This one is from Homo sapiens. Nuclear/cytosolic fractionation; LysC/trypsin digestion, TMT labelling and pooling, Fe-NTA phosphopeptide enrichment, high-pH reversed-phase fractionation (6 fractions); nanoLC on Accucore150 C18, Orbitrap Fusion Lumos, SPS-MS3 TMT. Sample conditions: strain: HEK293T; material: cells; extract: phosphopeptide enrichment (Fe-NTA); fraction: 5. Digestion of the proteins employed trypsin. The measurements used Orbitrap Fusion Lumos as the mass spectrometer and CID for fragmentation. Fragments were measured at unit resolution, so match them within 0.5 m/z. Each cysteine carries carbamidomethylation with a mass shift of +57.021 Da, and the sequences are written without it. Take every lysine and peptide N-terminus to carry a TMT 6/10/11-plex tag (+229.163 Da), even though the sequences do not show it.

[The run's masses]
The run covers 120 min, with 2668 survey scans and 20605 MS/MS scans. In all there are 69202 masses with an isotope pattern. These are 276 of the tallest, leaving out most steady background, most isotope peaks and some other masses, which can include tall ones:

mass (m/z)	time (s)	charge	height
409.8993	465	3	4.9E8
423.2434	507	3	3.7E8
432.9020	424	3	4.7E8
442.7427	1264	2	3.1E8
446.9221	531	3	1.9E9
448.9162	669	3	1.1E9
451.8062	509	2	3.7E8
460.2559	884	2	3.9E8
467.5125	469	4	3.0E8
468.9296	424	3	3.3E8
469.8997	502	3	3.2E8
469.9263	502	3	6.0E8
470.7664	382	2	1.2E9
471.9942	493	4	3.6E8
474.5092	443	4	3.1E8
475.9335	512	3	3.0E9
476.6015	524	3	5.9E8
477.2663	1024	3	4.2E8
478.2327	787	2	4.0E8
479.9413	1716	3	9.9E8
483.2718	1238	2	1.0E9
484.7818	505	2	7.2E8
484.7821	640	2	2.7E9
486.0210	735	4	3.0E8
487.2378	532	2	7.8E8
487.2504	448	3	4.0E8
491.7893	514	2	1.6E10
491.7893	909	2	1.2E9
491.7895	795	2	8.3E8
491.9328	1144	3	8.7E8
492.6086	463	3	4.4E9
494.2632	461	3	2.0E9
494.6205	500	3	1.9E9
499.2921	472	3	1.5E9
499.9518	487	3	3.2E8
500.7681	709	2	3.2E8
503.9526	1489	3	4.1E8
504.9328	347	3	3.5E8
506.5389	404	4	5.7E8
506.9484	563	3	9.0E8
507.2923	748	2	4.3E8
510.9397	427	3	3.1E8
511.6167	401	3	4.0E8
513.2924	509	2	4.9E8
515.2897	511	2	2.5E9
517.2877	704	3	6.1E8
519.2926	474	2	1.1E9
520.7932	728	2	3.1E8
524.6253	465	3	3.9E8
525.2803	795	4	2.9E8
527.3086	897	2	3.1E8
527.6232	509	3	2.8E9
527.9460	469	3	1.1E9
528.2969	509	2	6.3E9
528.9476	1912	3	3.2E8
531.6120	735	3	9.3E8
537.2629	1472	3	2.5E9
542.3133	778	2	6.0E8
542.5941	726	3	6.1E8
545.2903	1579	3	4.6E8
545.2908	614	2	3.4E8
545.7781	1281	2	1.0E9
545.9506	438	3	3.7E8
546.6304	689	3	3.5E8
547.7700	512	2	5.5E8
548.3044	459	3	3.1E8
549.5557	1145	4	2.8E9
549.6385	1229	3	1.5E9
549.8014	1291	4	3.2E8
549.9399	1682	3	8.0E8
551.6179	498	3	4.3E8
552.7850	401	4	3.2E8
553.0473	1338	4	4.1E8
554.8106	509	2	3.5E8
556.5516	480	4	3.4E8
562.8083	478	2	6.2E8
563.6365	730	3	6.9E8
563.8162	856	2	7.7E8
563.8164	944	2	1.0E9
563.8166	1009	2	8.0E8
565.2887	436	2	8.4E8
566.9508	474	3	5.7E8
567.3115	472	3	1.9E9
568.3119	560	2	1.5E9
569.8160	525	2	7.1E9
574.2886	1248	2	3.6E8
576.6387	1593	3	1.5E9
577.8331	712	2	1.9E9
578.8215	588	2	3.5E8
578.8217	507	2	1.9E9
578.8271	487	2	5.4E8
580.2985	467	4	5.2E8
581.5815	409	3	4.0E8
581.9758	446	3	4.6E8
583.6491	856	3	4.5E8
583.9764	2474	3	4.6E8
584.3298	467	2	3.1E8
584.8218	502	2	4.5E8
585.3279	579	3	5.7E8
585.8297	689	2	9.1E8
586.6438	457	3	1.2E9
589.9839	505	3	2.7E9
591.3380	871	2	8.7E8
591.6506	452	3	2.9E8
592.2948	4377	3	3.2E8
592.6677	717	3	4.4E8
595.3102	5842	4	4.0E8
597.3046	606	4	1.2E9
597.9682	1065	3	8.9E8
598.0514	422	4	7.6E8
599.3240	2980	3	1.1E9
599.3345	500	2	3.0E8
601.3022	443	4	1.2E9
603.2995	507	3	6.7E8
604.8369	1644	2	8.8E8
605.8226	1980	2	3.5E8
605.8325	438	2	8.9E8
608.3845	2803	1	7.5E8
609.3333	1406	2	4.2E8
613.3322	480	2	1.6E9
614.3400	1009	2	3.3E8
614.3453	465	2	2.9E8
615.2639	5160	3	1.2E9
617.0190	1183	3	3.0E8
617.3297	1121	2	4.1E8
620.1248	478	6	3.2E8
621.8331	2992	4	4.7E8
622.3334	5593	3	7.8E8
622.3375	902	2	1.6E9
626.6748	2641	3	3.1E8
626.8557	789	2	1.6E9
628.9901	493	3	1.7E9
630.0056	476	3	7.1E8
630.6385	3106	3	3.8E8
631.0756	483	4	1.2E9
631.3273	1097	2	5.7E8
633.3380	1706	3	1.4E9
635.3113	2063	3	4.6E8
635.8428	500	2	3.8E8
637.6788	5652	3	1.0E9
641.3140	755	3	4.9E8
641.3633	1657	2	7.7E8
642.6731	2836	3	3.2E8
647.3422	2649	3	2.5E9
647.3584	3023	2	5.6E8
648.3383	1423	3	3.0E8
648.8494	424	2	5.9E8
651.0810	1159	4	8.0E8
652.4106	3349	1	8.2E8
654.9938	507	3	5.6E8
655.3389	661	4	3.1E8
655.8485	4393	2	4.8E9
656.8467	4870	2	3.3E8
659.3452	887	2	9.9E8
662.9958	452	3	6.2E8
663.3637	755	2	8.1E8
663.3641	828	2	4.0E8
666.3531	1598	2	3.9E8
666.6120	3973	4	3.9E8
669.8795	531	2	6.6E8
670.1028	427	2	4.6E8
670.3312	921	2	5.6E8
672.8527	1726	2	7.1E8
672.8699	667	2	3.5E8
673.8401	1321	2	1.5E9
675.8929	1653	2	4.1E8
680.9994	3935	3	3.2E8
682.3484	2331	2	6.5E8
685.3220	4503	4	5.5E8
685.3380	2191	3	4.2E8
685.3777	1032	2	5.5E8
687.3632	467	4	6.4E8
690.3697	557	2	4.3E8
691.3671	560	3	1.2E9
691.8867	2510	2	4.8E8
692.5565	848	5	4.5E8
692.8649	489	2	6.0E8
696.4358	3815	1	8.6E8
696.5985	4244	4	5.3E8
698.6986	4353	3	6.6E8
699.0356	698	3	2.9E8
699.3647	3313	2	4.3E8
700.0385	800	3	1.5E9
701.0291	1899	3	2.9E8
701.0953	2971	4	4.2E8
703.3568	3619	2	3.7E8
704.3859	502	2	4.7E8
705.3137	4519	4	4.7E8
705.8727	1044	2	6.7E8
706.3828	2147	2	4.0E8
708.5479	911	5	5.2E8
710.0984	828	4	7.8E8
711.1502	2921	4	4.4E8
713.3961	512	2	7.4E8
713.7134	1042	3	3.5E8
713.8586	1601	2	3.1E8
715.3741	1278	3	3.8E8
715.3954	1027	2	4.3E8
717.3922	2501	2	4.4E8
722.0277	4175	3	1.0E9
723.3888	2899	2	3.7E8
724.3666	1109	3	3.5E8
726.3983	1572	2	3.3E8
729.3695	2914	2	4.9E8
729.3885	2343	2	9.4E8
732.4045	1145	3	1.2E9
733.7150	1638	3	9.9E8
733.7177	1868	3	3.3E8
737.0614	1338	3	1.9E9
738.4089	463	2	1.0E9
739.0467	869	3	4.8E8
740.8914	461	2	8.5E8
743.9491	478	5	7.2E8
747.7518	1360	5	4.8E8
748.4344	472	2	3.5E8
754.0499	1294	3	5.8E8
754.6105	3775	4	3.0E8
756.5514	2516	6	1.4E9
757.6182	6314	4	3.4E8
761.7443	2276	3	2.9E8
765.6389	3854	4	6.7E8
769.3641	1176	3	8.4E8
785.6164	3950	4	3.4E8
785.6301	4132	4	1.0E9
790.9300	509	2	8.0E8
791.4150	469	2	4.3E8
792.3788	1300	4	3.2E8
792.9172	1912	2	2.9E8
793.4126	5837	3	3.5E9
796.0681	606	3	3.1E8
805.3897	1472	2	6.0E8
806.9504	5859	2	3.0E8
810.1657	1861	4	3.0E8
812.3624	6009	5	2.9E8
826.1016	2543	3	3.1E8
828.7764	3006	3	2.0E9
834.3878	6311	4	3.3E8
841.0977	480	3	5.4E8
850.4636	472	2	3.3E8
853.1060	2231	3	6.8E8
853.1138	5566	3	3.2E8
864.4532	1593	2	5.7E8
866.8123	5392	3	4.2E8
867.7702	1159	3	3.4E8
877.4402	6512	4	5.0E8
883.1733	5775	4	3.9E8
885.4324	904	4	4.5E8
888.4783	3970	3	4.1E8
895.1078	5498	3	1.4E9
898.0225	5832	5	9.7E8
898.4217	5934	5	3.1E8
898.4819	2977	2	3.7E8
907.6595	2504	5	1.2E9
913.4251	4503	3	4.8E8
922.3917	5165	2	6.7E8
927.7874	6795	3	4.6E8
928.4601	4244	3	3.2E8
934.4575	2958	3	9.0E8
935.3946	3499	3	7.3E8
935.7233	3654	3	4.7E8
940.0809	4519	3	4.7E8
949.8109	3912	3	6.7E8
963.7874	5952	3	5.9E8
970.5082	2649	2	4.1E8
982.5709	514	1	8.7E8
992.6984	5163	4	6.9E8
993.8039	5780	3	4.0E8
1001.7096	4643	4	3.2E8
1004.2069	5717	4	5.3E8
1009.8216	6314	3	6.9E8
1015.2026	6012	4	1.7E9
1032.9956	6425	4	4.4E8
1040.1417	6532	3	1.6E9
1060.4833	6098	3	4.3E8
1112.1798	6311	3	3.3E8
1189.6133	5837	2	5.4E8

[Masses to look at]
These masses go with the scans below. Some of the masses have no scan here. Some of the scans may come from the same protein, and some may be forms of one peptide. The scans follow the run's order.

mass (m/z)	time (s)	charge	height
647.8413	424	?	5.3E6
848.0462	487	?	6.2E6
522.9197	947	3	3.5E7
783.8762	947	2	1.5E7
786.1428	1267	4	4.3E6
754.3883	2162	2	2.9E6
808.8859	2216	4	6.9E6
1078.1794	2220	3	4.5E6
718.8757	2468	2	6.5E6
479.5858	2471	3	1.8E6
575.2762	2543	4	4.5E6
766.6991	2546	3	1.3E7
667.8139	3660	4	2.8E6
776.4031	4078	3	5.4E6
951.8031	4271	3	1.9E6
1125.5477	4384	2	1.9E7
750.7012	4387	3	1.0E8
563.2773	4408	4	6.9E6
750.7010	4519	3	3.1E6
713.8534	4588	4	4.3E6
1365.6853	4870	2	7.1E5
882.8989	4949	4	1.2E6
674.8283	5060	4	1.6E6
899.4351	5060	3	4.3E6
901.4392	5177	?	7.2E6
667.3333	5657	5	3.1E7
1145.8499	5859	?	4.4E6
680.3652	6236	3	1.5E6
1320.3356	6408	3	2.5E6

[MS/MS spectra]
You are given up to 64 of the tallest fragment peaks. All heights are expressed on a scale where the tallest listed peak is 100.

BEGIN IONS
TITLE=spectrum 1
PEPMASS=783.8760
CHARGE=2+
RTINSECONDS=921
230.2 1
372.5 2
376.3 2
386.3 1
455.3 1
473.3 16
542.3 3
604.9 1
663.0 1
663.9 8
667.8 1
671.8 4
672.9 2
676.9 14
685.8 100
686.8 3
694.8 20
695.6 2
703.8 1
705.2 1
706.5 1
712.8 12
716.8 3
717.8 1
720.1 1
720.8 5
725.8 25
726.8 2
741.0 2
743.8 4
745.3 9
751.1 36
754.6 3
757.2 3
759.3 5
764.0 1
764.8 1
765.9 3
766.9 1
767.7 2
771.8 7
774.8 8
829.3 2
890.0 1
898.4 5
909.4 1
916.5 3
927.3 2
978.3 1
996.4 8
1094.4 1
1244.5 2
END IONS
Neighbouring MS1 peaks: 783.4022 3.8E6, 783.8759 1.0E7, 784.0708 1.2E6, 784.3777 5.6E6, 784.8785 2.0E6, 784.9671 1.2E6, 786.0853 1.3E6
Shortlist:
1. S[+79.9663]RSWTS[+79.9663]PK (65%)
2. S[+79.9663]RSWT[+79.9663]SPK (15%)
These differ only in where the modification sits.
From: Serine/arginine-rich splicing factor 10 (SRSF10, O75494)
Peak labels (top candidate): 473.3 y2+, 774.8 prec-H2O++, 916.5 y6-H3PO4+, 376.3 y1+, 455.3 b2-H3PO4+

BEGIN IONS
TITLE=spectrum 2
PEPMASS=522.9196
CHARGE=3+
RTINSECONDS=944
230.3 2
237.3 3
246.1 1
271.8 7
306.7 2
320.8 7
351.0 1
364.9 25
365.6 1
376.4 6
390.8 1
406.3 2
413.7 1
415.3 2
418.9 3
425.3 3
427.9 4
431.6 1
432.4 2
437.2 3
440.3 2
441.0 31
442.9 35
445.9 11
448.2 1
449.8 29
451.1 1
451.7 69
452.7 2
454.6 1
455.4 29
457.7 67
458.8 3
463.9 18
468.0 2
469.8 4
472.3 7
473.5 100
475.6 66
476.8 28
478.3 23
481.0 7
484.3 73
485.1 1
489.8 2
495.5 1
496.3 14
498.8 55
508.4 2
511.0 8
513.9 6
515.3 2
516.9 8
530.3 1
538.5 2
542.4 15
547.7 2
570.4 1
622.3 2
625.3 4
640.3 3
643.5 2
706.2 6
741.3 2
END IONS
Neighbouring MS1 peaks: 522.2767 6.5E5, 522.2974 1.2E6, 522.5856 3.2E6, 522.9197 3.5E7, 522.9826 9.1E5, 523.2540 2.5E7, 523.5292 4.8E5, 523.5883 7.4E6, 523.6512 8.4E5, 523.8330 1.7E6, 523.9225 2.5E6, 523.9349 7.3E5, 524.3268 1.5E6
Shortlist:
1. S[+79.9663]RSWTS[+79.9663]PK (85%)
2. SRS[+79.9663]WTS[+79.9663]PK (10%)
These differ only in where the modification sits.
From: Serine/arginine-rich splicing factor 10 (SRSF10, O75494)
Peak labels (top candidate): 473.5 y2+, 498.8 b6-H3PO4++, 364.9 b4-H3PO4++, 463.9 y5++ or b5++, 542.4 y3-H3PO4+ or b3-H3PO4+, 376.4 y1+, 741.3 y4+

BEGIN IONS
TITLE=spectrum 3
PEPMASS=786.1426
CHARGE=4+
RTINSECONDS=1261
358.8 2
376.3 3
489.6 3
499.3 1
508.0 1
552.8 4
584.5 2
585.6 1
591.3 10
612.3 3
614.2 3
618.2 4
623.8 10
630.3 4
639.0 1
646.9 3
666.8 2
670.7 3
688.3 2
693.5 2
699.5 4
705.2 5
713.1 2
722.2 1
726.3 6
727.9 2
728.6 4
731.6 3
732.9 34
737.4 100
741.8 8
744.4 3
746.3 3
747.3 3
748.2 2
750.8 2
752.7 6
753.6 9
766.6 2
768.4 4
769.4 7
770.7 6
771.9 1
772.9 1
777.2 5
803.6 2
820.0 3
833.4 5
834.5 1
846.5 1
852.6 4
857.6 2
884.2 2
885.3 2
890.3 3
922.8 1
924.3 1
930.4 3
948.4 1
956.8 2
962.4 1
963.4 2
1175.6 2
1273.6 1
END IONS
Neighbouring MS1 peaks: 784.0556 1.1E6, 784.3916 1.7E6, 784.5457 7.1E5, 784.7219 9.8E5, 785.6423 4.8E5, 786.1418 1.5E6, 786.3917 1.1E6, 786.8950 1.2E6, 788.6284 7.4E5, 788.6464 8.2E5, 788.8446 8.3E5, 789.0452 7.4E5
Shortlist:
1. EKPNSGGTKS[+79.9663]DS[+79.9663]ASDSQEIK (20%)
2. EKPNSGGTKS[+79.9663]DSAS[+79.9663]DSQEIK (20%)
3. EKPNS[+79.9663]GGTKSDS[+79.9663]ASDSQEIK (10%)
4. EKPNSGGTKSDS[+79.9663]AS[+79.9663]DSQEIK (10%)
These differ only in where the modification sits.
From: Glycylpeptide N-tetradecanoyltransferase 2 (NMT2, O60551), if the peptide is right
Peak labels (top candidate): 732.9 y16-H2O+++, 623.8 b11+++, 591.3 b11-H3PO4+++, 833.4 y5+, 618.2 y3+, 376.3 y1+, 930.4 y6-H2O+, 746.3 y4+, 834.5 y5+ M+1

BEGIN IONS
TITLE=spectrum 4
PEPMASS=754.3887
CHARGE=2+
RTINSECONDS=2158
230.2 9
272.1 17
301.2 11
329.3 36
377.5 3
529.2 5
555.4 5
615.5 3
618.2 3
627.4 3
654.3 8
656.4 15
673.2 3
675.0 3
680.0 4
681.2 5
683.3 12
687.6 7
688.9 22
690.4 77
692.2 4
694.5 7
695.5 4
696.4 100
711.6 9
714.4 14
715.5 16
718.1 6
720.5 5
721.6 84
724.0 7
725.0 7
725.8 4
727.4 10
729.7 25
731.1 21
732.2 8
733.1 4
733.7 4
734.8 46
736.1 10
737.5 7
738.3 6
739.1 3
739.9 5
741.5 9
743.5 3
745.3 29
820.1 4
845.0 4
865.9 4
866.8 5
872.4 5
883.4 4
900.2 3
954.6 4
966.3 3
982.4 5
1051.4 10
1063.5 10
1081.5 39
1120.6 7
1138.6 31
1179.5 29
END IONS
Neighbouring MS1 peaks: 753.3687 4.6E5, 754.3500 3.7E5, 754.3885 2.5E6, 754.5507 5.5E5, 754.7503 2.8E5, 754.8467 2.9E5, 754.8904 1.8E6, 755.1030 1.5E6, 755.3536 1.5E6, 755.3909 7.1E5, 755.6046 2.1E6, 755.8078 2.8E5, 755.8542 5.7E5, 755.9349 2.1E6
Shortlist:
1. VPEVVQTSS[+79.9663]PR (85%)
2. VPEVVQTS[+79.9663]SPR (10%)
These differ only in where the modification sits.
From: Paralemmin-3 (PALM3, A6NDB9)
Peak labels (top candidate): 1081.5 y10-H3PO4+, 329.3 b1+, 1138.6 b9-H3PO4+, 1179.5 y10+, 745.3 prec-H2O++, 272.1 y2+, 301.2 a1+, 654.3 b4+, 738.3 y6-NH3+, 529.2 y5-H3PO4+, 982.4 b7+, 555.4 b3+, 954.6 a7+, 627.4 y5+, 739.1 y6-NH3+ M+1

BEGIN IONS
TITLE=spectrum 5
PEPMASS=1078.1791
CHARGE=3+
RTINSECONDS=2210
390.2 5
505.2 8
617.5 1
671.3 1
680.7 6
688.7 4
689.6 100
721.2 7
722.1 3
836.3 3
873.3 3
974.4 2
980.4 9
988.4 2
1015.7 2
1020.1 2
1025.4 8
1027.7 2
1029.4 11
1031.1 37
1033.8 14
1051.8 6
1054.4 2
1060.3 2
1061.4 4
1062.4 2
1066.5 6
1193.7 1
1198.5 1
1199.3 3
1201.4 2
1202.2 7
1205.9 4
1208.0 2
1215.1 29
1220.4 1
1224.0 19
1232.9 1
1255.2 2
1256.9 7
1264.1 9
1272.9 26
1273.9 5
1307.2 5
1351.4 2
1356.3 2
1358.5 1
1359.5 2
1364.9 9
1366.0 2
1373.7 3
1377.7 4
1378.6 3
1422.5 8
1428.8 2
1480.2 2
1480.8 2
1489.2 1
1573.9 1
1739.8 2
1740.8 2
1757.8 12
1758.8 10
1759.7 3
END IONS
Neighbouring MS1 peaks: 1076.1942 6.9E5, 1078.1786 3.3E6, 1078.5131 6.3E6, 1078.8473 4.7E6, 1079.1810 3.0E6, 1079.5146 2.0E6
Shortlist:
1. LSSGDPSTSPSLSQTT[+79.9663]PSKDTDDQSR (70%)
2. LSSGDPSTSPSLSQTTPS[+79.9663]KDTDDQSR (10%)
3. LSSGDPSTSPSLSQT[+79.9663]TPSKDTDDQSR (10%)
4. LSSGDPSTSPSLS[+79.9663]QTTPSKDTDDQSR (5%)
These differ only in where the modification sits.
From: Protein phosphatase EYA3 (EYA3, Q99504)
Peak labels (top candidate): 689.6 y10++ or b5+, 1215.1 y20-H2O++, 1272.9 y21++, 1224.0 y20++, 1757.8 b16-H3PO4+, 1029.4 y16-NH3++ or y16-H2O++, 1758.8 b16-H3PO4+ M+1, 1264.1 y21-NH3++ or y21-H2O++, 1364.9 b22++, 505.2 y4+, 721.2 y6+, 1256.9 b20++, 390.2 y3+, 1307.2 b21++, 1061.4 b9+, 1377.7 y10+, 1199.3 b19++, 836.3 y7+, 873.3 b7+, 1378.6 y10+ M+1, 722.1 y6+ M+1, 1359.5 y10-H2O+, 1062.4 b9+ M+1, 1480.8 b25-H3PO4++

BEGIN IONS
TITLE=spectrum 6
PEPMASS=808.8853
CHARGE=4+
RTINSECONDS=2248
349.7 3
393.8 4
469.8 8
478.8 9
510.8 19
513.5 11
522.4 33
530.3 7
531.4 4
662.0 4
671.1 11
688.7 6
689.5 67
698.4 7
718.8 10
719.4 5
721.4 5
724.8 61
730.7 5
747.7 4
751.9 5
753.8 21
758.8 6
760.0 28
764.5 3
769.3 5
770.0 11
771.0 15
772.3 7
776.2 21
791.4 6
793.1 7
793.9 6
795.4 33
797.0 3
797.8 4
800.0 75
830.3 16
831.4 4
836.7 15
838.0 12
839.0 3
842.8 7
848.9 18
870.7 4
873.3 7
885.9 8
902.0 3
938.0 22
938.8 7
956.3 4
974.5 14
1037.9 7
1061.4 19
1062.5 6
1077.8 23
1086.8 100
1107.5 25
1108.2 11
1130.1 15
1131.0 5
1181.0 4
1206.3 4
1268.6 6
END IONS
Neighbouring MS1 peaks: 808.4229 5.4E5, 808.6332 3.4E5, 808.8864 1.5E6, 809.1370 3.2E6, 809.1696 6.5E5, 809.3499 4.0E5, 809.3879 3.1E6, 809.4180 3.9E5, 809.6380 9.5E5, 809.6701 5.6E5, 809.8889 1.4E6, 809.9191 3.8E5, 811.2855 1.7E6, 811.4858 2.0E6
Shortlist:
1. LSSGDPSTSPSLSQTT[+79.9663]PSKDTDDQSR (50%)
2. LSSGDPSTSPSLSQTTPS[+79.9663]KDTDDQSR (20%)
3. LSSGDPSTSPSLSQTTPSKDTDDQS[+79.9663]R (15%)
These differ only in where the modification sits.
From: Protein phosphatase EYA3 (EYA3, Q99504)
Peak labels (top candidate): 1086.8 y17++, 689.5 b5+ or y10++, 724.8 y17+++, 938.0 y14++, 753.8 y18+++, 1061.4 b9+, 848.9 y21+++, 1130.1 y18++, 974.5 b8+, 838.0 b15++, 1062.5 b9+ M+1, 721.4 y6+

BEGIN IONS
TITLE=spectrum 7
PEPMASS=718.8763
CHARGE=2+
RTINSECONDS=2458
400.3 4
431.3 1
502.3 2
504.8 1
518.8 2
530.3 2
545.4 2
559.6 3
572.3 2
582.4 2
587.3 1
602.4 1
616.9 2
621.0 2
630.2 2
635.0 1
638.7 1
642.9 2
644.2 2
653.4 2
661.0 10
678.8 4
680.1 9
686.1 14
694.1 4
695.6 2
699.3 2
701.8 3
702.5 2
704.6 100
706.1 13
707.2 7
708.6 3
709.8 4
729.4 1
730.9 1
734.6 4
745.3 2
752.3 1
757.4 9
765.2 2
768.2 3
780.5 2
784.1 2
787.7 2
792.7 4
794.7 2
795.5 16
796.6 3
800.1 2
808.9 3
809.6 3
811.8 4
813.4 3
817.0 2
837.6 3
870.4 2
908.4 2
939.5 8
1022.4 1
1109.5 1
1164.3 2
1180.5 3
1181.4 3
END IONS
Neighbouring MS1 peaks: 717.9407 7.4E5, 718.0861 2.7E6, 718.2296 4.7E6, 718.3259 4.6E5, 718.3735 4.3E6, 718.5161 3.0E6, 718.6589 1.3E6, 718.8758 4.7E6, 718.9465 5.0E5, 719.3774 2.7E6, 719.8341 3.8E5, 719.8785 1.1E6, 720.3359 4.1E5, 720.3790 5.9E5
Shortlist:
1. SNVGGLLS[+79.9663]PQR (90%)
From: Protein phosphatase EYA3 (EYA3, Q99504)
Peak labels: 757.4 b6+, 680.1 y5+, 939.5 b8-H3PO4+, 400.3 y3+, 709.8 prec-H2O++, 809.6 y8-H3PO4+, 870.4 b7+

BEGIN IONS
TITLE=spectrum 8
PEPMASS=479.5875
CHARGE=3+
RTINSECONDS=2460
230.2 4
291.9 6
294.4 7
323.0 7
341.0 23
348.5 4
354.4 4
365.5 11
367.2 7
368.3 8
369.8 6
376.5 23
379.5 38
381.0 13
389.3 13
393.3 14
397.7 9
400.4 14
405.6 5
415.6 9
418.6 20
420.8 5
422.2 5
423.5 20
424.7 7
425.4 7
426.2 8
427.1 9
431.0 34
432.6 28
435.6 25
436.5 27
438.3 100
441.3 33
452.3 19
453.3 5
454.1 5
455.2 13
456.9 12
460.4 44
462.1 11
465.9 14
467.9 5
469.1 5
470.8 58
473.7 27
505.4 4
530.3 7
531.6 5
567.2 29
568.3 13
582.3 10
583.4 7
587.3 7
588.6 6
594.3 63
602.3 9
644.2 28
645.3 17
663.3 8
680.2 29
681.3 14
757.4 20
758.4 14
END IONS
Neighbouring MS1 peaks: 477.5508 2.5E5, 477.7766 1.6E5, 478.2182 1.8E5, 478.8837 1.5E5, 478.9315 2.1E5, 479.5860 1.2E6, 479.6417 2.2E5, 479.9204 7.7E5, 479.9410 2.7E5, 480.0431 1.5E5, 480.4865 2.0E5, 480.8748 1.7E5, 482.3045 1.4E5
Shortlist:
1. SNVGGLLS[+79.9663]PQR (99%)
From: Protein phosphatase EYA3 (EYA3, Q99504)
Peak labels: 379.5 b6++, 431.0 b2+, 680.2 y5+, 567.2 y4+, 644.2 b5+, 473.7 prec-H2O+++, 435.6 b7++, 757.4 b6+, 681.3 y5+ M+1, 568.3 y4+ M+1, 587.3 b4+, 530.3 b3+

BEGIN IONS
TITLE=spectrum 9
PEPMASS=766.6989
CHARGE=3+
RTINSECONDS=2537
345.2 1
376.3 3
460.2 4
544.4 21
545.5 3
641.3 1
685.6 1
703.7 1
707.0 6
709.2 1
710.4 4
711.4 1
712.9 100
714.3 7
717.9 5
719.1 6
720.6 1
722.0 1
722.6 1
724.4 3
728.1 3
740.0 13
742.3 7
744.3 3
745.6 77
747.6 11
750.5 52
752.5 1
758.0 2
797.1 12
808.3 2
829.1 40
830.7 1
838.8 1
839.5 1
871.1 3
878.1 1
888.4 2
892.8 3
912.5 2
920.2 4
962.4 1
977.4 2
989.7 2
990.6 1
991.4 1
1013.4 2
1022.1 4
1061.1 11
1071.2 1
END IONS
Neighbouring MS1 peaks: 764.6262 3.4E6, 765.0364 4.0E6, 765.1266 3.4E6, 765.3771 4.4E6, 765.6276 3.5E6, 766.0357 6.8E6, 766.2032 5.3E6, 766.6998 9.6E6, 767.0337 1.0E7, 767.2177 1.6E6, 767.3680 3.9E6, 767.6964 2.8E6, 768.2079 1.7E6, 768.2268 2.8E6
Shortlist:
1. DDGSSM[+15.9949]SFYVRPS[+79.9663]PAK (90%)
From: Telomeric repeat-binding factor 2-interacting protein 1 (TERF2IP, Q9NYB0)
Peak labels: 745.6 b11++, 829.1 b13-H3PO4++, 544.4 y3+, 710.4 y5-H3PO4+, 920.2 y14++, 460.2 b2+, 376.3 y1+, 871.1 y14-H3PO4++, 545.5 y3+ M+1, 808.3 y5+

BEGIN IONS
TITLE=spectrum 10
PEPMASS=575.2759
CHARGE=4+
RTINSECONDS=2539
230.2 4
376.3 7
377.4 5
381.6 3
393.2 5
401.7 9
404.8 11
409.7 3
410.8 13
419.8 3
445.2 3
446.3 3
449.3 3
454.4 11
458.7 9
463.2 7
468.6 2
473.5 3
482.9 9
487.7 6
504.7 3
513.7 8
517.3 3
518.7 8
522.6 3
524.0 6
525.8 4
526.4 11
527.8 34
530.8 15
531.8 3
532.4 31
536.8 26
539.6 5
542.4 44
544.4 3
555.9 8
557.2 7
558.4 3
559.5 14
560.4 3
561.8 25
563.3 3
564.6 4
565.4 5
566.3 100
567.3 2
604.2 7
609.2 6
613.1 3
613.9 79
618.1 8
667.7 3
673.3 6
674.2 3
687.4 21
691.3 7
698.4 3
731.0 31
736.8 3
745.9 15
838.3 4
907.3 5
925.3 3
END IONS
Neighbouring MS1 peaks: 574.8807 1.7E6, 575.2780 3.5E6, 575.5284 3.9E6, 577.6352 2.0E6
The same neutral mass as scan 9, in a different charge state and at about the same time. The peaks in common include that scan's b11++, y1+ and y3+.
Shortlist:
1. DDGSSM[+15.9949]SFYVRPS[+79.9663]PAK (99%)
From: Telomeric repeat-binding factor 2-interacting protein 1 (TERF2IP, Q9NYB0)
Peak labels: 613.9 y8++ or y14+++, 527.8 b8-H2O++, 532.4 y7++, 731.0 y10++, 536.8 b8++ or y11+++, 687.4 y9++, 745.9 b11++, 404.8 y5++, 526.4 y3-H2O+, 482.9 y6++, 458.7 y9+++, 618.1 b9++, 376.3 y1+, 691.3 b5+, 604.2 b4+, 673.3 b5-H2O+, 838.3 b6+, 674.2 b5-H2O+ M+1, 517.3 b3+, 925.3 b7+, 544.4 y3+

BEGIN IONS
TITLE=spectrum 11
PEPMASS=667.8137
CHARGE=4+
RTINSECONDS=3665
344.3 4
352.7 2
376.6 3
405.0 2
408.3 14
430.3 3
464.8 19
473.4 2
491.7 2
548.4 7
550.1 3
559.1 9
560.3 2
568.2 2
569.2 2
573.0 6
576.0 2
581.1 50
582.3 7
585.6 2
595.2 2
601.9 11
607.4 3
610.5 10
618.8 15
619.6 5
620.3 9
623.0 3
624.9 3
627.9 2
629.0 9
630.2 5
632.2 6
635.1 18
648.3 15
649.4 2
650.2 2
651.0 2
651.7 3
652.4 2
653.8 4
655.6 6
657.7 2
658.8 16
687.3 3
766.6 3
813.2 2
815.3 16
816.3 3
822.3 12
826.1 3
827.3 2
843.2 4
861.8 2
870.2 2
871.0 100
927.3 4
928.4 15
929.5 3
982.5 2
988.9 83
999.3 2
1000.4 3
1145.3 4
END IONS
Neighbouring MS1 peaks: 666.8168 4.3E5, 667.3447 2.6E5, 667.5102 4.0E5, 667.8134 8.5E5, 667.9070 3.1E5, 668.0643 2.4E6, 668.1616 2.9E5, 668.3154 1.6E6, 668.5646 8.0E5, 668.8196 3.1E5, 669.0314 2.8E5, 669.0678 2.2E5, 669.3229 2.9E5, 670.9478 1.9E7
Shortlist:
1. AEEQQLPPPLS[+79.9663]PPSPST[+79.9663]PNHR (35%)
2. AEEQQLPPPLSPPS[+79.9663]PST[+79.9663]PNHR (25%)
3. AEEQQLPPPLS[+79.9663]PPS[+79.9663]PSTPNHR (20%)
4. AEEQQLPPPLS[+79.9663]PPSPS[+79.9663]TPNHR (5%)
These differ only in where the modification sits.
From: Myosin phosphatase Rho-interacting protein (MPRIP, Q6WCQ1)
Peak labels (top candidate): 871.0 y15++, 581.1 y15+++, 464.8 b6++, 815.3 b5+, 928.4 b6+, 618.8 y16+++, 822.3 y14++, 610.5 b9++, 559.1 b3+, 927.3 y16++, 816.3 b5+ M+1, 687.3 b4+, 430.3 b2+, 929.5 b6+ M+1

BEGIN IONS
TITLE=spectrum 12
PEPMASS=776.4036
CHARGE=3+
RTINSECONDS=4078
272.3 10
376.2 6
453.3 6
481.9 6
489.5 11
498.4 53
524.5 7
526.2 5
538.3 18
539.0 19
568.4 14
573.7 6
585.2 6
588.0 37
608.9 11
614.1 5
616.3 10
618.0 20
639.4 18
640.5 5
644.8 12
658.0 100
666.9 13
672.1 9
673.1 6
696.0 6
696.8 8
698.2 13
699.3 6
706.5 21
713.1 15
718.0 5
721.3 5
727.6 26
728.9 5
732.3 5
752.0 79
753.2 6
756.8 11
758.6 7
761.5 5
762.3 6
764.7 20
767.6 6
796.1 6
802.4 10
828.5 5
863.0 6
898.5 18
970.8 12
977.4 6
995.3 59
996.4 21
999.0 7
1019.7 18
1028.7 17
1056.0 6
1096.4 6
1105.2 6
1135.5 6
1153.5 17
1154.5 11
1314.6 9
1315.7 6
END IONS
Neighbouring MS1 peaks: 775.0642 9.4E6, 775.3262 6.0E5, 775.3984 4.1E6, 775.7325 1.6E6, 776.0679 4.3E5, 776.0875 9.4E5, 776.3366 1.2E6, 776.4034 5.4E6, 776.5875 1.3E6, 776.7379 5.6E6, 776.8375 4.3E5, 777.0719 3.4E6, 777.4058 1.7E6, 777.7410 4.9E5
Shortlist:
1. RAS[+79.9663]LPAGLVGTPPESPSEPR (99%)
From: Paralemmin-3 (PALM3, A6NDB9)
Peak labels: 658.0 b11-H2O++, 995.3 y9+, 498.4 y9++, 588.0 b9++, 706.5 b12-H2O++, 996.4 y9+ M+1, 618.0 b11-H3PO4++ or y12-H2O++, 539.0 b9-H3PO4++, 898.5 y8+, 538.3 b8++, 639.4 b4-H3PO4+, 1019.7 b18-H2O++, 1153.5 y11+, 1028.7 b18++, 568.4 y11-H2O++ or y5-NH3+, 666.9 b11++ or b12-H3PO4++, 1154.5 y11+ M+1, 489.5 b8-H3PO4++, 616.3 b10++, 272.3 y2+, 672.1 y6+, 1314.6 b11-H2O+, 453.3 b6++, 1135.5 y11-H2O+, 585.2 y5+, 481.9 b7++, 796.1 y16++, 1096.4 y10+, 863.0 b15-H2O++, 828.5 b14++, 640.5 b4-H3PO4+ M+1, 526.2 b3-H3PO4+

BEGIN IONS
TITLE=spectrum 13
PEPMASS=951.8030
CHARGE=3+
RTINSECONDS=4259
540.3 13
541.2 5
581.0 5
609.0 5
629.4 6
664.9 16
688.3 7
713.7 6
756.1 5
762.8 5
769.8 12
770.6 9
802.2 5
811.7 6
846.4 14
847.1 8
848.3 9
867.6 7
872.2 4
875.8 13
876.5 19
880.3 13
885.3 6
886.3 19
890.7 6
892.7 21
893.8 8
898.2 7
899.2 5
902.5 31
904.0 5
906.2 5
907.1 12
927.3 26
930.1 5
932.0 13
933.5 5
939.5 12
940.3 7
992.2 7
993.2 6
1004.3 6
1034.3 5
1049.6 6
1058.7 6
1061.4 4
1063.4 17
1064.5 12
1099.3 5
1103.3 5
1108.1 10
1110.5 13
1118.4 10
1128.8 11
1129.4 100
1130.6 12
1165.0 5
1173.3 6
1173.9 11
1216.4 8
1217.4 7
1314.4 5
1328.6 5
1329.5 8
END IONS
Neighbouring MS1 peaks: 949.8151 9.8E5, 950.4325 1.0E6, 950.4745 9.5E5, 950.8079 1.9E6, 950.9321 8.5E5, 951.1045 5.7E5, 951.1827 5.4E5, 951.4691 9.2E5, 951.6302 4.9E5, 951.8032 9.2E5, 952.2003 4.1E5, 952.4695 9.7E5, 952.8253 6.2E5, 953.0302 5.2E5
Shortlist:
1. RDFTNEAPPAPLPDASASPLS[+79.9663]PHR picked at isotope +1 (80%)
2. RDFTNEAPPAPLPDASAS[+79.9663]PLSPHR picked at isotope +1 (15%)
These differ only in where the modification sits.
From: Myosin phosphatase Rho-interacting protein (MPRIP, Q6WCQ1)
Peak labels (top candidate): 902.5 b15-H2O++, 1063.4 b7+, 664.9 b10++, 875.8 b14++, 1064.5 b7+ M+1, 769.8 b12++, 1173.9 b21-H3PO4++, 847.1 y16++, 688.3 y6-H3PO4+, 609.0 y12-H3PO4++, 762.8 y14++, 1103.3 y21++, 1328.6 b10+, 933.5 y9-H3PO4+

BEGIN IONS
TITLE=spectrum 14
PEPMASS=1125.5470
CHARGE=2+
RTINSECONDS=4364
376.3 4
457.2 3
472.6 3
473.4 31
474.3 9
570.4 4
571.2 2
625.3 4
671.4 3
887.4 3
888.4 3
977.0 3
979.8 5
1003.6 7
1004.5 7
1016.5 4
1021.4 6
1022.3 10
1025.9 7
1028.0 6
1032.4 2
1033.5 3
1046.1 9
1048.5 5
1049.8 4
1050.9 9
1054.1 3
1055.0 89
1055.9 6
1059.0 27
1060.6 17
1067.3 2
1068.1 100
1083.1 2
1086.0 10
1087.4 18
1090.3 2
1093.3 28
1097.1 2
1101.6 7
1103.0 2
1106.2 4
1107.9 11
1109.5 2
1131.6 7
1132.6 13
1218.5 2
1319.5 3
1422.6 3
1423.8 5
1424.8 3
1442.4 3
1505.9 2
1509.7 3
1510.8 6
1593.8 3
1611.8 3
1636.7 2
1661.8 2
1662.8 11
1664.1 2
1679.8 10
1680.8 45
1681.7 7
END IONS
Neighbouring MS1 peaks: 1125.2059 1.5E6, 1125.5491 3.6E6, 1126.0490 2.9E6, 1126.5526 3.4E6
Shortlist:
1. GGLLTSEEDSGFSTS[+79.9663]PK (90%)
2. GGLLTSEEDSGFST[+79.9663]SPK (10%)
These differ only in where the modification sits.
From: Zinc finger protein 148 (ZNF148, Q9UQR1)
Peak labels (top candidate): 1680.8 y13+, 473.4 y2+, 1662.8 y13-H2O+, 1679.8 b15-H3PO4+, 474.3 y2+ M+1, 1131.6 b9+, 1681.7 y13+ M+1, 1101.6 y8-H2O+, 1021.4 y8-H3PO4+, 376.3 y1+, 1016.5 b8+, 570.4 b4+, 671.4 b5+, 1422.6 b12+, 887.4 b7+, 457.2 b3+, 1509.7 b13+, 1218.5 b10+, 1032.4 y7+

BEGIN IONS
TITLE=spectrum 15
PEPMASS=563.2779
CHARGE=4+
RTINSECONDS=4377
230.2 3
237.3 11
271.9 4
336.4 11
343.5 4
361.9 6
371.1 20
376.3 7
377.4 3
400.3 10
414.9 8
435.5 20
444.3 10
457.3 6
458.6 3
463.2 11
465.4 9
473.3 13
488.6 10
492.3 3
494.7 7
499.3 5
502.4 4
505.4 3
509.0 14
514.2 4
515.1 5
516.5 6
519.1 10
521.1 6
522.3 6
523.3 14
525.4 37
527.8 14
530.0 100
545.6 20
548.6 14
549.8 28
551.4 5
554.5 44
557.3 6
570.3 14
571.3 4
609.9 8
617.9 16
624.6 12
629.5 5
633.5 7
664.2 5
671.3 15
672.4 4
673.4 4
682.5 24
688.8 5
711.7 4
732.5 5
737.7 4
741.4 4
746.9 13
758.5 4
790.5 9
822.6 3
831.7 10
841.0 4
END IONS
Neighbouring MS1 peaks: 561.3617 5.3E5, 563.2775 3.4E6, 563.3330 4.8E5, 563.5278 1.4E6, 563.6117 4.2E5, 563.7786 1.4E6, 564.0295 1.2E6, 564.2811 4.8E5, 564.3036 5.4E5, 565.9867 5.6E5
The same neutral mass as scan 14, in a different charge state and at about the same time. Shared peaks include that scan's b3+, b4+, b5+, y1+ and y2+.
Shortlist:
1. GGLLTSEEDSGFSTS[+79.9663]PK (95%)
From: Zinc finger protein 148 (ZNF148, Q9UQR1)
Peak labels: 682.5 y10++, 617.9 y9++, 671.3 b5+, 509.0 b8++, 570.3 b4+, 473.3 y2+, 746.9 y11++, 237.3 y2++, 790.5 y12++, 609.9 b10++, 376.3 y1+, 457.3 b3+, 758.5 b6+, 672.4 b5+ M+1, 571.3 b4+ M+1

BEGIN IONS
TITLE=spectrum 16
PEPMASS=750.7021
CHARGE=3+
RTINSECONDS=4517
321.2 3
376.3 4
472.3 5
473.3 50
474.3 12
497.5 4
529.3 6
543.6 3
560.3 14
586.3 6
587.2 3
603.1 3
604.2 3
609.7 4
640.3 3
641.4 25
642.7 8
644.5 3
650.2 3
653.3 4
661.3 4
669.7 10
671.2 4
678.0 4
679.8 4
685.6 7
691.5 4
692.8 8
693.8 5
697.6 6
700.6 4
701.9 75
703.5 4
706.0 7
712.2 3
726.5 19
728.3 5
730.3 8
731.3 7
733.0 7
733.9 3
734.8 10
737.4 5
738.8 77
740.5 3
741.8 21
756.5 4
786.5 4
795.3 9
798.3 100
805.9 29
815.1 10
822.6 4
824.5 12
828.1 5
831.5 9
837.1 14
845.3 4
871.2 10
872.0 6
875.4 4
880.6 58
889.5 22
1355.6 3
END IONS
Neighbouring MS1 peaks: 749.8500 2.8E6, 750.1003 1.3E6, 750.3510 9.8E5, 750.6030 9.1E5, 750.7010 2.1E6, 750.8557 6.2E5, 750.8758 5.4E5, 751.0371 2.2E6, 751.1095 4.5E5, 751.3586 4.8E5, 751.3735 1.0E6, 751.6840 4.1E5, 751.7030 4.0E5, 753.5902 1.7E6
Shortlist:
1. GGLLTSEEDSGFSTS[+79.9663]PK (50%)
2. GGLLTSEEDSGFS[+79.9663]TSPK (25%)
3. GGLLTS[+79.9663]EEDSGFSTSPK (5%)
These differ only in where the modification sits.
From: Zinc finger protein 148 (ZNF148, Q9UQR1)
Peak labels (top candidate): 880.6 b15-H2O++, 473.3 y2+, 805.9 b14++, 889.5 b15++, 560.3 y8++, 474.3 y2+ M+1, 376.3 y1+, 640.3 y3+, 740.5 b6-H2O+

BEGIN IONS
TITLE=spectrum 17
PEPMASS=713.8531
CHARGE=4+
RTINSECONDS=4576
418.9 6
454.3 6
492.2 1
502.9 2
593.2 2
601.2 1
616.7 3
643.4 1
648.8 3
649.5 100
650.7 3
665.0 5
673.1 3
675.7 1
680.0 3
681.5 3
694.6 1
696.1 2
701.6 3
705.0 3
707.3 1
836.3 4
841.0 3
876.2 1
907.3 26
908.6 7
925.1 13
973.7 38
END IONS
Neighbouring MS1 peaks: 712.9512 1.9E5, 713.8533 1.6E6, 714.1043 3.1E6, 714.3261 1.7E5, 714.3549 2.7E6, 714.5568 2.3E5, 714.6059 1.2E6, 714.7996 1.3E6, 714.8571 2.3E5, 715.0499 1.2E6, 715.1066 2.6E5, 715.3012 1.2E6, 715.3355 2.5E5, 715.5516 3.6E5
Shortlist:
1. DFTNEAPPAPLPDASASPLS[+79.9663]PHRR (45%)
2. DFTNEAPPAPLPDASAS[+79.9663]PLSPHRR (35%)
3. DFTNEAPPAPLPDAS[+79.9663]ASPLSPHRR (10%)
These differ only in where the modification sits.
From: Myosin phosphatase Rho-interacting protein (MPRIP, Q6WCQ1)
Peak labels (top candidate): 649.5 y18+++, 973.7 y18++, 907.3 b6+, 925.1 y17++, 836.3 b5+, 841.0 y15++, 707.3 b4+, 492.2 b2+

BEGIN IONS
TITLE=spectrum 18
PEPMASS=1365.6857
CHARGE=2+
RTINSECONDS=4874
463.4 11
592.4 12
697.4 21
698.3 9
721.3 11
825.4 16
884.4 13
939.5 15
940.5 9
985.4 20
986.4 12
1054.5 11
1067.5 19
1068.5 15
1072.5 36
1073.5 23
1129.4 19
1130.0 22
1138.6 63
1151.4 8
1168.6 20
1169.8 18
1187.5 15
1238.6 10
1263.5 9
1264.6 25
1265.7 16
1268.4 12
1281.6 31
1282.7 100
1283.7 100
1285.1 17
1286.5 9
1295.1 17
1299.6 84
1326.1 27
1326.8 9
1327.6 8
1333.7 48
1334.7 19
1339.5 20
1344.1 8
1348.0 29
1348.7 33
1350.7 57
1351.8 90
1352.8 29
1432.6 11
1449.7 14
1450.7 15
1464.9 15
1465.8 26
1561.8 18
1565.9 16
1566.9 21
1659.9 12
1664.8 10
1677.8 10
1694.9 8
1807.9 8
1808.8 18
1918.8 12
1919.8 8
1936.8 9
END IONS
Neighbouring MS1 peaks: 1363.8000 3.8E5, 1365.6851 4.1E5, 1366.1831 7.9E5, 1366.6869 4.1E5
Shortlist:
1. QPLEQNQTIS[+79.9663]PLSTYEESK (98%)
From: Zinc finger protein 148 (ZNF148, Q9UQR1)
Peak labels: 1283.7 y9+ M+1, 1282.7 y9+, 1351.8 y10-H3PO4+, 1138.6 y17++, 1350.7 b10-H3PO4+, 1072.5 y7+, 1281.6 b9+, 1352.8 y10-H3PO4+ M+1, 1264.6 y9-H2O+ or b9-NH3+, 1073.5 y7+ M+1, 697.4 b4+, 1168.6 b8+, 985.4 y6+, 1067.5 b7+, 825.4 b5+, 1565.9 y12-H3PO4+, 1450.7 y10+ M+1, 1068.5 b7+ M+1, 1187.5 y18++, 939.5 b6+, 1464.9 y11-H3PO4+, 1449.7 y10+, 884.4 y5+, 986.4 y6+ M+1, 592.4 y3+, 463.4 y2+, 721.3 y4+, 1432.6 y10-NH3+, 1054.5 y7-H2O+, 1263.5 b9-H2O+, 698.3 b4+ M+1, 940.5 b6+ M+1, 1807.9 y14-H3PO4+

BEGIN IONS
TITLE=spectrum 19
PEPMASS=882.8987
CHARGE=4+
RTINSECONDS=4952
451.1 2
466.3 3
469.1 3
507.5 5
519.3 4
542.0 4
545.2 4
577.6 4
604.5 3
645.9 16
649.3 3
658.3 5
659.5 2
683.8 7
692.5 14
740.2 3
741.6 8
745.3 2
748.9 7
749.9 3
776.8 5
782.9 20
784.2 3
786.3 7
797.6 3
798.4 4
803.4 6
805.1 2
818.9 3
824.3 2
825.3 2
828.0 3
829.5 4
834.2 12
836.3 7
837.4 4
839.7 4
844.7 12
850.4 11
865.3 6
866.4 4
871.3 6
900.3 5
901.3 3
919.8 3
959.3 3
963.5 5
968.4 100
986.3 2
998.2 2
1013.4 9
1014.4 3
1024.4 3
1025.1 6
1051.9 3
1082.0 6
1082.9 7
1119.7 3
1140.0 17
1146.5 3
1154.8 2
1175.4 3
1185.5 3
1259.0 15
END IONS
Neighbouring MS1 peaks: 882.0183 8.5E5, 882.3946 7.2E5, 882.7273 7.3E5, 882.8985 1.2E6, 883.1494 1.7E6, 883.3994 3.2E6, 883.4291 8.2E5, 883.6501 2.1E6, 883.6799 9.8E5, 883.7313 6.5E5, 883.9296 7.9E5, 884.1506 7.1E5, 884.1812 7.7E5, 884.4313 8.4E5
Shortlist:
1. DEALQNIS[+79.9663]ADDLPDSASQAAHPQDSAFSYR (90%)
From: GTPase-activating protein and VPS9 domain-containing protein 1 (GAPVD1, Q14C86)
Peak labels: 968.4 y18++, 782.9 y14++, 1140.0 y21++, 645.9 y18+++, 692.5 b11-H3PO4++, 844.7 y24-H3PO4+++, 1013.4 b7+, 786.3 b5+, 658.3 b4+, 900.3 b6+, 545.2 b3+, 1014.4 b7+ M+1, 1024.4 y19++, 901.3 b6+ M+1, 659.5 b4+ M+1

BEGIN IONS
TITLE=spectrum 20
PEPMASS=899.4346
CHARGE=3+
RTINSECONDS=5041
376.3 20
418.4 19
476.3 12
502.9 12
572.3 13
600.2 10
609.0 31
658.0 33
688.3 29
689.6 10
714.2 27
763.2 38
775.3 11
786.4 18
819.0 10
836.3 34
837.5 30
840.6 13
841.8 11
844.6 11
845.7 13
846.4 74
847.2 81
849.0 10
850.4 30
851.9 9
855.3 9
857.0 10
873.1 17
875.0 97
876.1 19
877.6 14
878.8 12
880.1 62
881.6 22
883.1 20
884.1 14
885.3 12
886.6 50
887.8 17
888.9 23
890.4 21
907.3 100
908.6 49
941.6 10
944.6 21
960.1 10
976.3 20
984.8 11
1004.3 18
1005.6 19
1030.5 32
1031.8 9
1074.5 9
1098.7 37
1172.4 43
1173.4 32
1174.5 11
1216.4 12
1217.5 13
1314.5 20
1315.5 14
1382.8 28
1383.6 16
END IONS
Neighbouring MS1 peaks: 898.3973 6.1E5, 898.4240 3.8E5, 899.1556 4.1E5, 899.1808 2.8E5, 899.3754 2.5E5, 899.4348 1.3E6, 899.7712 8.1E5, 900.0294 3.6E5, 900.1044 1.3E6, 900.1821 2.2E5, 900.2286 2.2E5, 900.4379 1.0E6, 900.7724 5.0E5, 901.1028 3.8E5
Shortlist:
1. DFTNEAPPAPLPDASASPLS[+79.9663]PHR (90%)
2. DFTNEAPPAPLPDASAS[+79.9663]PLSPHR (5%)
These differ only in where the modification sits.
From: Myosin phosphatase Rho-interacting protein (MPRIP, Q6WCQ1)
Peak labels (top candidate): 907.3 b6+, 847.2 y16++, 846.4 y8-H3PO4+ or y17-H3PO4++, 1172.4 b9+, 763.2 y14++, 836.3 b5+, 658.0 y12++, 1173.4 b9+ M+1, 609.0 y11++ or y12-H3PO4++, 688.3 y6-H3PO4+, 1382.8 b11+, 714.2 y13++ or y14-H3PO4++, 890.4 b6-NH3+, 1314.5 y12+, 786.4 y6+, 1383.6 b11+ M+1, 1315.5 y12+ M+1, 1217.5 y11+, 1216.4 y12-H3PO4+, 775.3 y7-H3PO4+, 855.3 y7-H2O+

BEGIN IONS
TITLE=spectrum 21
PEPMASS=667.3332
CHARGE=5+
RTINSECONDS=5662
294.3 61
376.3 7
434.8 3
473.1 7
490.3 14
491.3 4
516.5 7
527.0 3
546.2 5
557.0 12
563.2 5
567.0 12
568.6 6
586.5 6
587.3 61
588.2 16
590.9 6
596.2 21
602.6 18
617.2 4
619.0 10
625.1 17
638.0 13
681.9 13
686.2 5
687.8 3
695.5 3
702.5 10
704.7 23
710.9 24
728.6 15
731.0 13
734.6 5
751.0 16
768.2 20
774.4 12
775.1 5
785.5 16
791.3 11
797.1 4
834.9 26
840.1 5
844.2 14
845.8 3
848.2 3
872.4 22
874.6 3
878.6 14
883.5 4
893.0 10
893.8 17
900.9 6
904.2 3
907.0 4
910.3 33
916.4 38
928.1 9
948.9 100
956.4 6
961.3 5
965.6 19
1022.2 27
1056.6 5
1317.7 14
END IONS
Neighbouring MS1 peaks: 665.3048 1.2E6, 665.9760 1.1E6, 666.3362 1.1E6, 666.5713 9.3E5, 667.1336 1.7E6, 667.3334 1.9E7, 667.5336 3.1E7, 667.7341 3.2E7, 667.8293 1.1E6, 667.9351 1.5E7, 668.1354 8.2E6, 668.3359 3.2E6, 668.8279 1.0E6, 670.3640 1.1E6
Shortlist:
1. EVSSRPS[+79.9663]T[+79.9663]PGLSVVSGISATSEDIPNK (20%)
2. EVS[+79.9663]SRPST[+79.9663]PGLSVVSGISATSEDIPNK (20%)
3. EVSS[+79.9663]RPST[+79.9663]PGLSVVSGISATSEDIPNK (15%)
4. EVS[+79.9663]S[+79.9663]RPSTPGLSVVSGISATSEDIPNK (10%)
These differ only in where the modification sits.
From: GTPase-activating protein and VPS9 domain-containing protein 1 (GAPVD1, Q14C86), if the peptide is right
Peak labels (top candidate): 294.3 y3++, 587.3 y3+, 916.4 b16-H3PO4++, 1022.2 b17++, 834.9 b13-H2O++, 965.6 b16++, 602.6 y9++, 893.8 b14++, 751.0 b11++, 588.2 y3+ M+1, 844.2 b13++, 490.3 y2+, 731.0 y12++, 567.0 y8++, 774.4 y13++, 928.1 b15-H2O++, 516.5 y7++, 376.3 y1+, 956.4 b16-H2O++, 568.6 b8-H3PO4++, 1056.6 b18-H2O++, 491.3 y2+ M+1

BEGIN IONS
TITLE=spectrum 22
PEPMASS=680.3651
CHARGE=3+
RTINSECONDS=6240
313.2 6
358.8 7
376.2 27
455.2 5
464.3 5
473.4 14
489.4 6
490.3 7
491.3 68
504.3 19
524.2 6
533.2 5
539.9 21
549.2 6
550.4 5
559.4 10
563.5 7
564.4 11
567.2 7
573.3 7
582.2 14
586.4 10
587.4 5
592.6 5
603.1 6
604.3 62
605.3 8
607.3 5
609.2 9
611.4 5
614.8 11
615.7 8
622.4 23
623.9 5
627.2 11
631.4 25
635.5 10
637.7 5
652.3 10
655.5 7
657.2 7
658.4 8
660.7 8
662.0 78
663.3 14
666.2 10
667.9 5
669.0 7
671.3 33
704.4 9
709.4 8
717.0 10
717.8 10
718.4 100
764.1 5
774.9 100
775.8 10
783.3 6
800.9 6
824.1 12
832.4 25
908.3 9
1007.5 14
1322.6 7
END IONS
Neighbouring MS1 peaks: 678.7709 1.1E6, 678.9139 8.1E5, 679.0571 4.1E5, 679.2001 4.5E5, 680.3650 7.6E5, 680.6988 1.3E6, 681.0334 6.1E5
Shortlist:
1. LS[+79.9663]AQAQVAEDILDK (99%)
From: GTPase-activating protein and VPS9 domain-containing protein 1 (GAPVD1, Q14C86)
Peak labels: 718.4 b11++, 774.9 b12++, 662.0 b10++, 491.3 y2+, 604.3 y3+ or b9++, 376.2 y1+, 832.4 y5+ or b13++, 539.9 b8++, 504.3 b7++, 1007.5 b7+, 586.4 y3-H2O+, 666.2 y10++, 908.3 b6+, 709.4 b4+, 1322.6 b10+, 783.3 b13-H3PO4++, 611.4 b4-H3PO4+

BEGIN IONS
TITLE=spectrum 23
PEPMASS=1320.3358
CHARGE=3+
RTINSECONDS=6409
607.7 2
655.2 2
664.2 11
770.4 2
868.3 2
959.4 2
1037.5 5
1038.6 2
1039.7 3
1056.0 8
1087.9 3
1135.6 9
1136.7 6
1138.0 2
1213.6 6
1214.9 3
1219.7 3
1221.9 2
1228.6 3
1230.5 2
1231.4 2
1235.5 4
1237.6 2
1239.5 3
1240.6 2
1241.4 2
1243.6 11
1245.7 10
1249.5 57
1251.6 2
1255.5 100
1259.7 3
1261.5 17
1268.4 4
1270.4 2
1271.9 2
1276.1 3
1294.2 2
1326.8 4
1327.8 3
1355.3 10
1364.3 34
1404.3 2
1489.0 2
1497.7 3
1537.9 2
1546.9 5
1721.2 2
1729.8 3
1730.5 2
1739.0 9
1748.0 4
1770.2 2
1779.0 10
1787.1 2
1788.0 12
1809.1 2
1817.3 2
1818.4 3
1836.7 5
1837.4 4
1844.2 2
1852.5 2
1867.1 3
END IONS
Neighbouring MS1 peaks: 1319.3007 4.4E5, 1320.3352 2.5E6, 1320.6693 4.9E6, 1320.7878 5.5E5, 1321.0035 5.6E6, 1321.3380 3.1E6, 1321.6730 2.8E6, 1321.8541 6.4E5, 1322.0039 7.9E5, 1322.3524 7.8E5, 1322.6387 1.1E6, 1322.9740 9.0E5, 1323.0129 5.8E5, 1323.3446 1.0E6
Shortlist:
1. EVS[+79.9663]SRPST[+79.9663]PGLSVVSGISATSEDIPNKIEDLR (10%)
2. EVS[+79.9663]SRPSTPGLSVVSGISATS[+79.9663]EDIPNKIEDLR (5%)
3. EVSS[+79.9663]RPST[+79.9663]PGLSVVSGISATSEDIPNKIEDLR (5%)
4. EVS[+79.9663]SRPSTPGLSVVSGIS[+79.9663]ATSEDIPNKIEDLR (5%)
These differ only in where the modification sits.
From: GTPase-activating protein and VPS9 domain-containing protein 1 (GAPVD1, Q14C86), if the peptide is right
Peak labels (top candidate): 664.2 y9++, 1779.0 b29++, 1135.6 b8-H3PO4+, 1136.7 b8-H3PO4+ M+1, 1213.6 y8+, 1836.7 b30++, 1268.4 b23-H3PO4++, 1326.8 y9+, 1729.8 b29-H3PO4++, 1087.9 y18++, 1327.8 y9+ M+1, 1259.7 b22++, 1844.2 b31-H3PO4++, 1230.5 y21++, 770.4 b5-H3PO4+

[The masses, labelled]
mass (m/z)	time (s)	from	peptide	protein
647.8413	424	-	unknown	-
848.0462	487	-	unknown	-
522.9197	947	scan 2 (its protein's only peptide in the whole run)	S[+79.9663]RSWTS[+79.9663]PK (site uncertain)	SRSF10 (rests on one peptide)
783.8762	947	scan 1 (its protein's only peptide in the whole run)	S[+79.9663]RSWTS[+79.9663]PK (site uncertain)	SRSF10 (rests on one peptide)
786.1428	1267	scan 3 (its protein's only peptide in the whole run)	EKPNSGGTKS[+79.9663]DS[+79.9663]ASDSQEIK (only a guess)	NMT2, if the peptide is right (rests on one peptide)
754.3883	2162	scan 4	VPEVVQTSS[+79.9663]PR (site uncertain)	PALM3
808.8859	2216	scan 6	LSSGDPSTSPSLSQTT[+79.9663]PSKDTDDQSR (site uncertain)	EYA3
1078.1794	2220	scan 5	LSSGDPSTSPSLSQTT[+79.9663]PSKDTDDQSR (site uncertain)	EYA3
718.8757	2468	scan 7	SNVGGLLS[+79.9663]PQR	EYA3
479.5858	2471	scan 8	SNVGGLLS[+79.9663]PQR	EYA3
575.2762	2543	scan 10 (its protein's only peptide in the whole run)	DDGSSM[+15.9949]SFYVRPS[+79.9663]PAK	TERF2IP (rests on one peptide)
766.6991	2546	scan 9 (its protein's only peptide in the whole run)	DDGSSM[+15.9949]SFYVRPS[+79.9663]PAK	TERF2IP (rests on one peptide)
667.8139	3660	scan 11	AEEQQLPPPLS[+79.9663]PPSPST[+79.9663]PNHR (site uncertain)	MPRIP
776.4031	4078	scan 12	RAS[+79.9663]LPAGLVGTPPESPSEPR	PALM3
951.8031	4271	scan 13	RDFTNEAPPAPLPDASASPLS[+79.9663]PHR picked at isotope +1 (site uncertain)	MPRIP
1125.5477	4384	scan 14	GGLLTSEEDSGFSTS[+79.9663]PK (site uncertain)	ZNF148
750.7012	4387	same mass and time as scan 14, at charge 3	GGLLTSEEDSGFSTS[+79.9663]PK (site uncertain)	ZNF148
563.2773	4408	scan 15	GGLLTSEEDSGFSTS[+79.9663]PK	ZNF148
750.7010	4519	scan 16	GGLLTSEEDSGFSTS[+79.9663]PK (site uncertain)	ZNF148
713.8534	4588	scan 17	DFTNEAPPAPLPDASASPLS[+79.9663]PHRR (site uncertain)	MPRIP
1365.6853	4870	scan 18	QPLEQNQTIS[+79.9663]PLSTYEESK	ZNF148
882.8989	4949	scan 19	DEALQNIS[+79.9663]ADDLPDSASQAAHPQDSAFSYR	GAPVD1
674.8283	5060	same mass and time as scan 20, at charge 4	DFTNEAPPAPLPDASASPLS[+79.9663]PHR (site uncertain)	MPRIP
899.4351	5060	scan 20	DFTNEAPPAPLPDASASPLS[+79.9663]PHR (site uncertain)	MPRIP
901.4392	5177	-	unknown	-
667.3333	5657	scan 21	EVSSRPS[+79.9663]T[+79.9663]PGLSVVSGISATSEDIPNK (only a guess)	GAPVD1, if the peptide is right
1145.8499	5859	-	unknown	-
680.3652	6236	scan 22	LS[+79.9663]AQAQVAEDILDK	GAPVD1
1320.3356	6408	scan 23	EVS[+79.9663]SRPST[+79.9663]PGLSVVSGISATSEDIPNKIEDLR (only a guess)	GAPVD1, if the peptide is right

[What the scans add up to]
- Scans 4 and 12: 2 peptides of Paralemmin-3 (PALM3, A6NDB9). These scans cover residues 141-160 and 295-305 of its 673 residues.
- Scans 5, 6, 7 and 8: 2 peptides of Protein phosphatase EYA3 (EYA3, Q99504). These scans cover residues 254-279 and 431-441 of its 573 residues.
- Scans 11, 13, 17 and 20: 4 peptides of Myosin phosphatase Rho-interacting protein (MPRIP, Q6WCQ1). These scans cover residues 279-299 and 345-369 of its 1025 residues.
- Scans 14, 15, 16 and 18: 2 peptides of Zinc finger protein 148 (ZNF148, Q9UQR1). These scans cover residues 292-308 and 403-421 of its 794 residues.
- Scans 19 and 22: 2 peptides of GTPase-activating protein and VPS9 domain-containing protein 1 (GAPVD1, Q14C86). These scans cover residues 1022-1035 and 1089-1118 of its 1478 residues. Scans 21 and 23 may belong here too.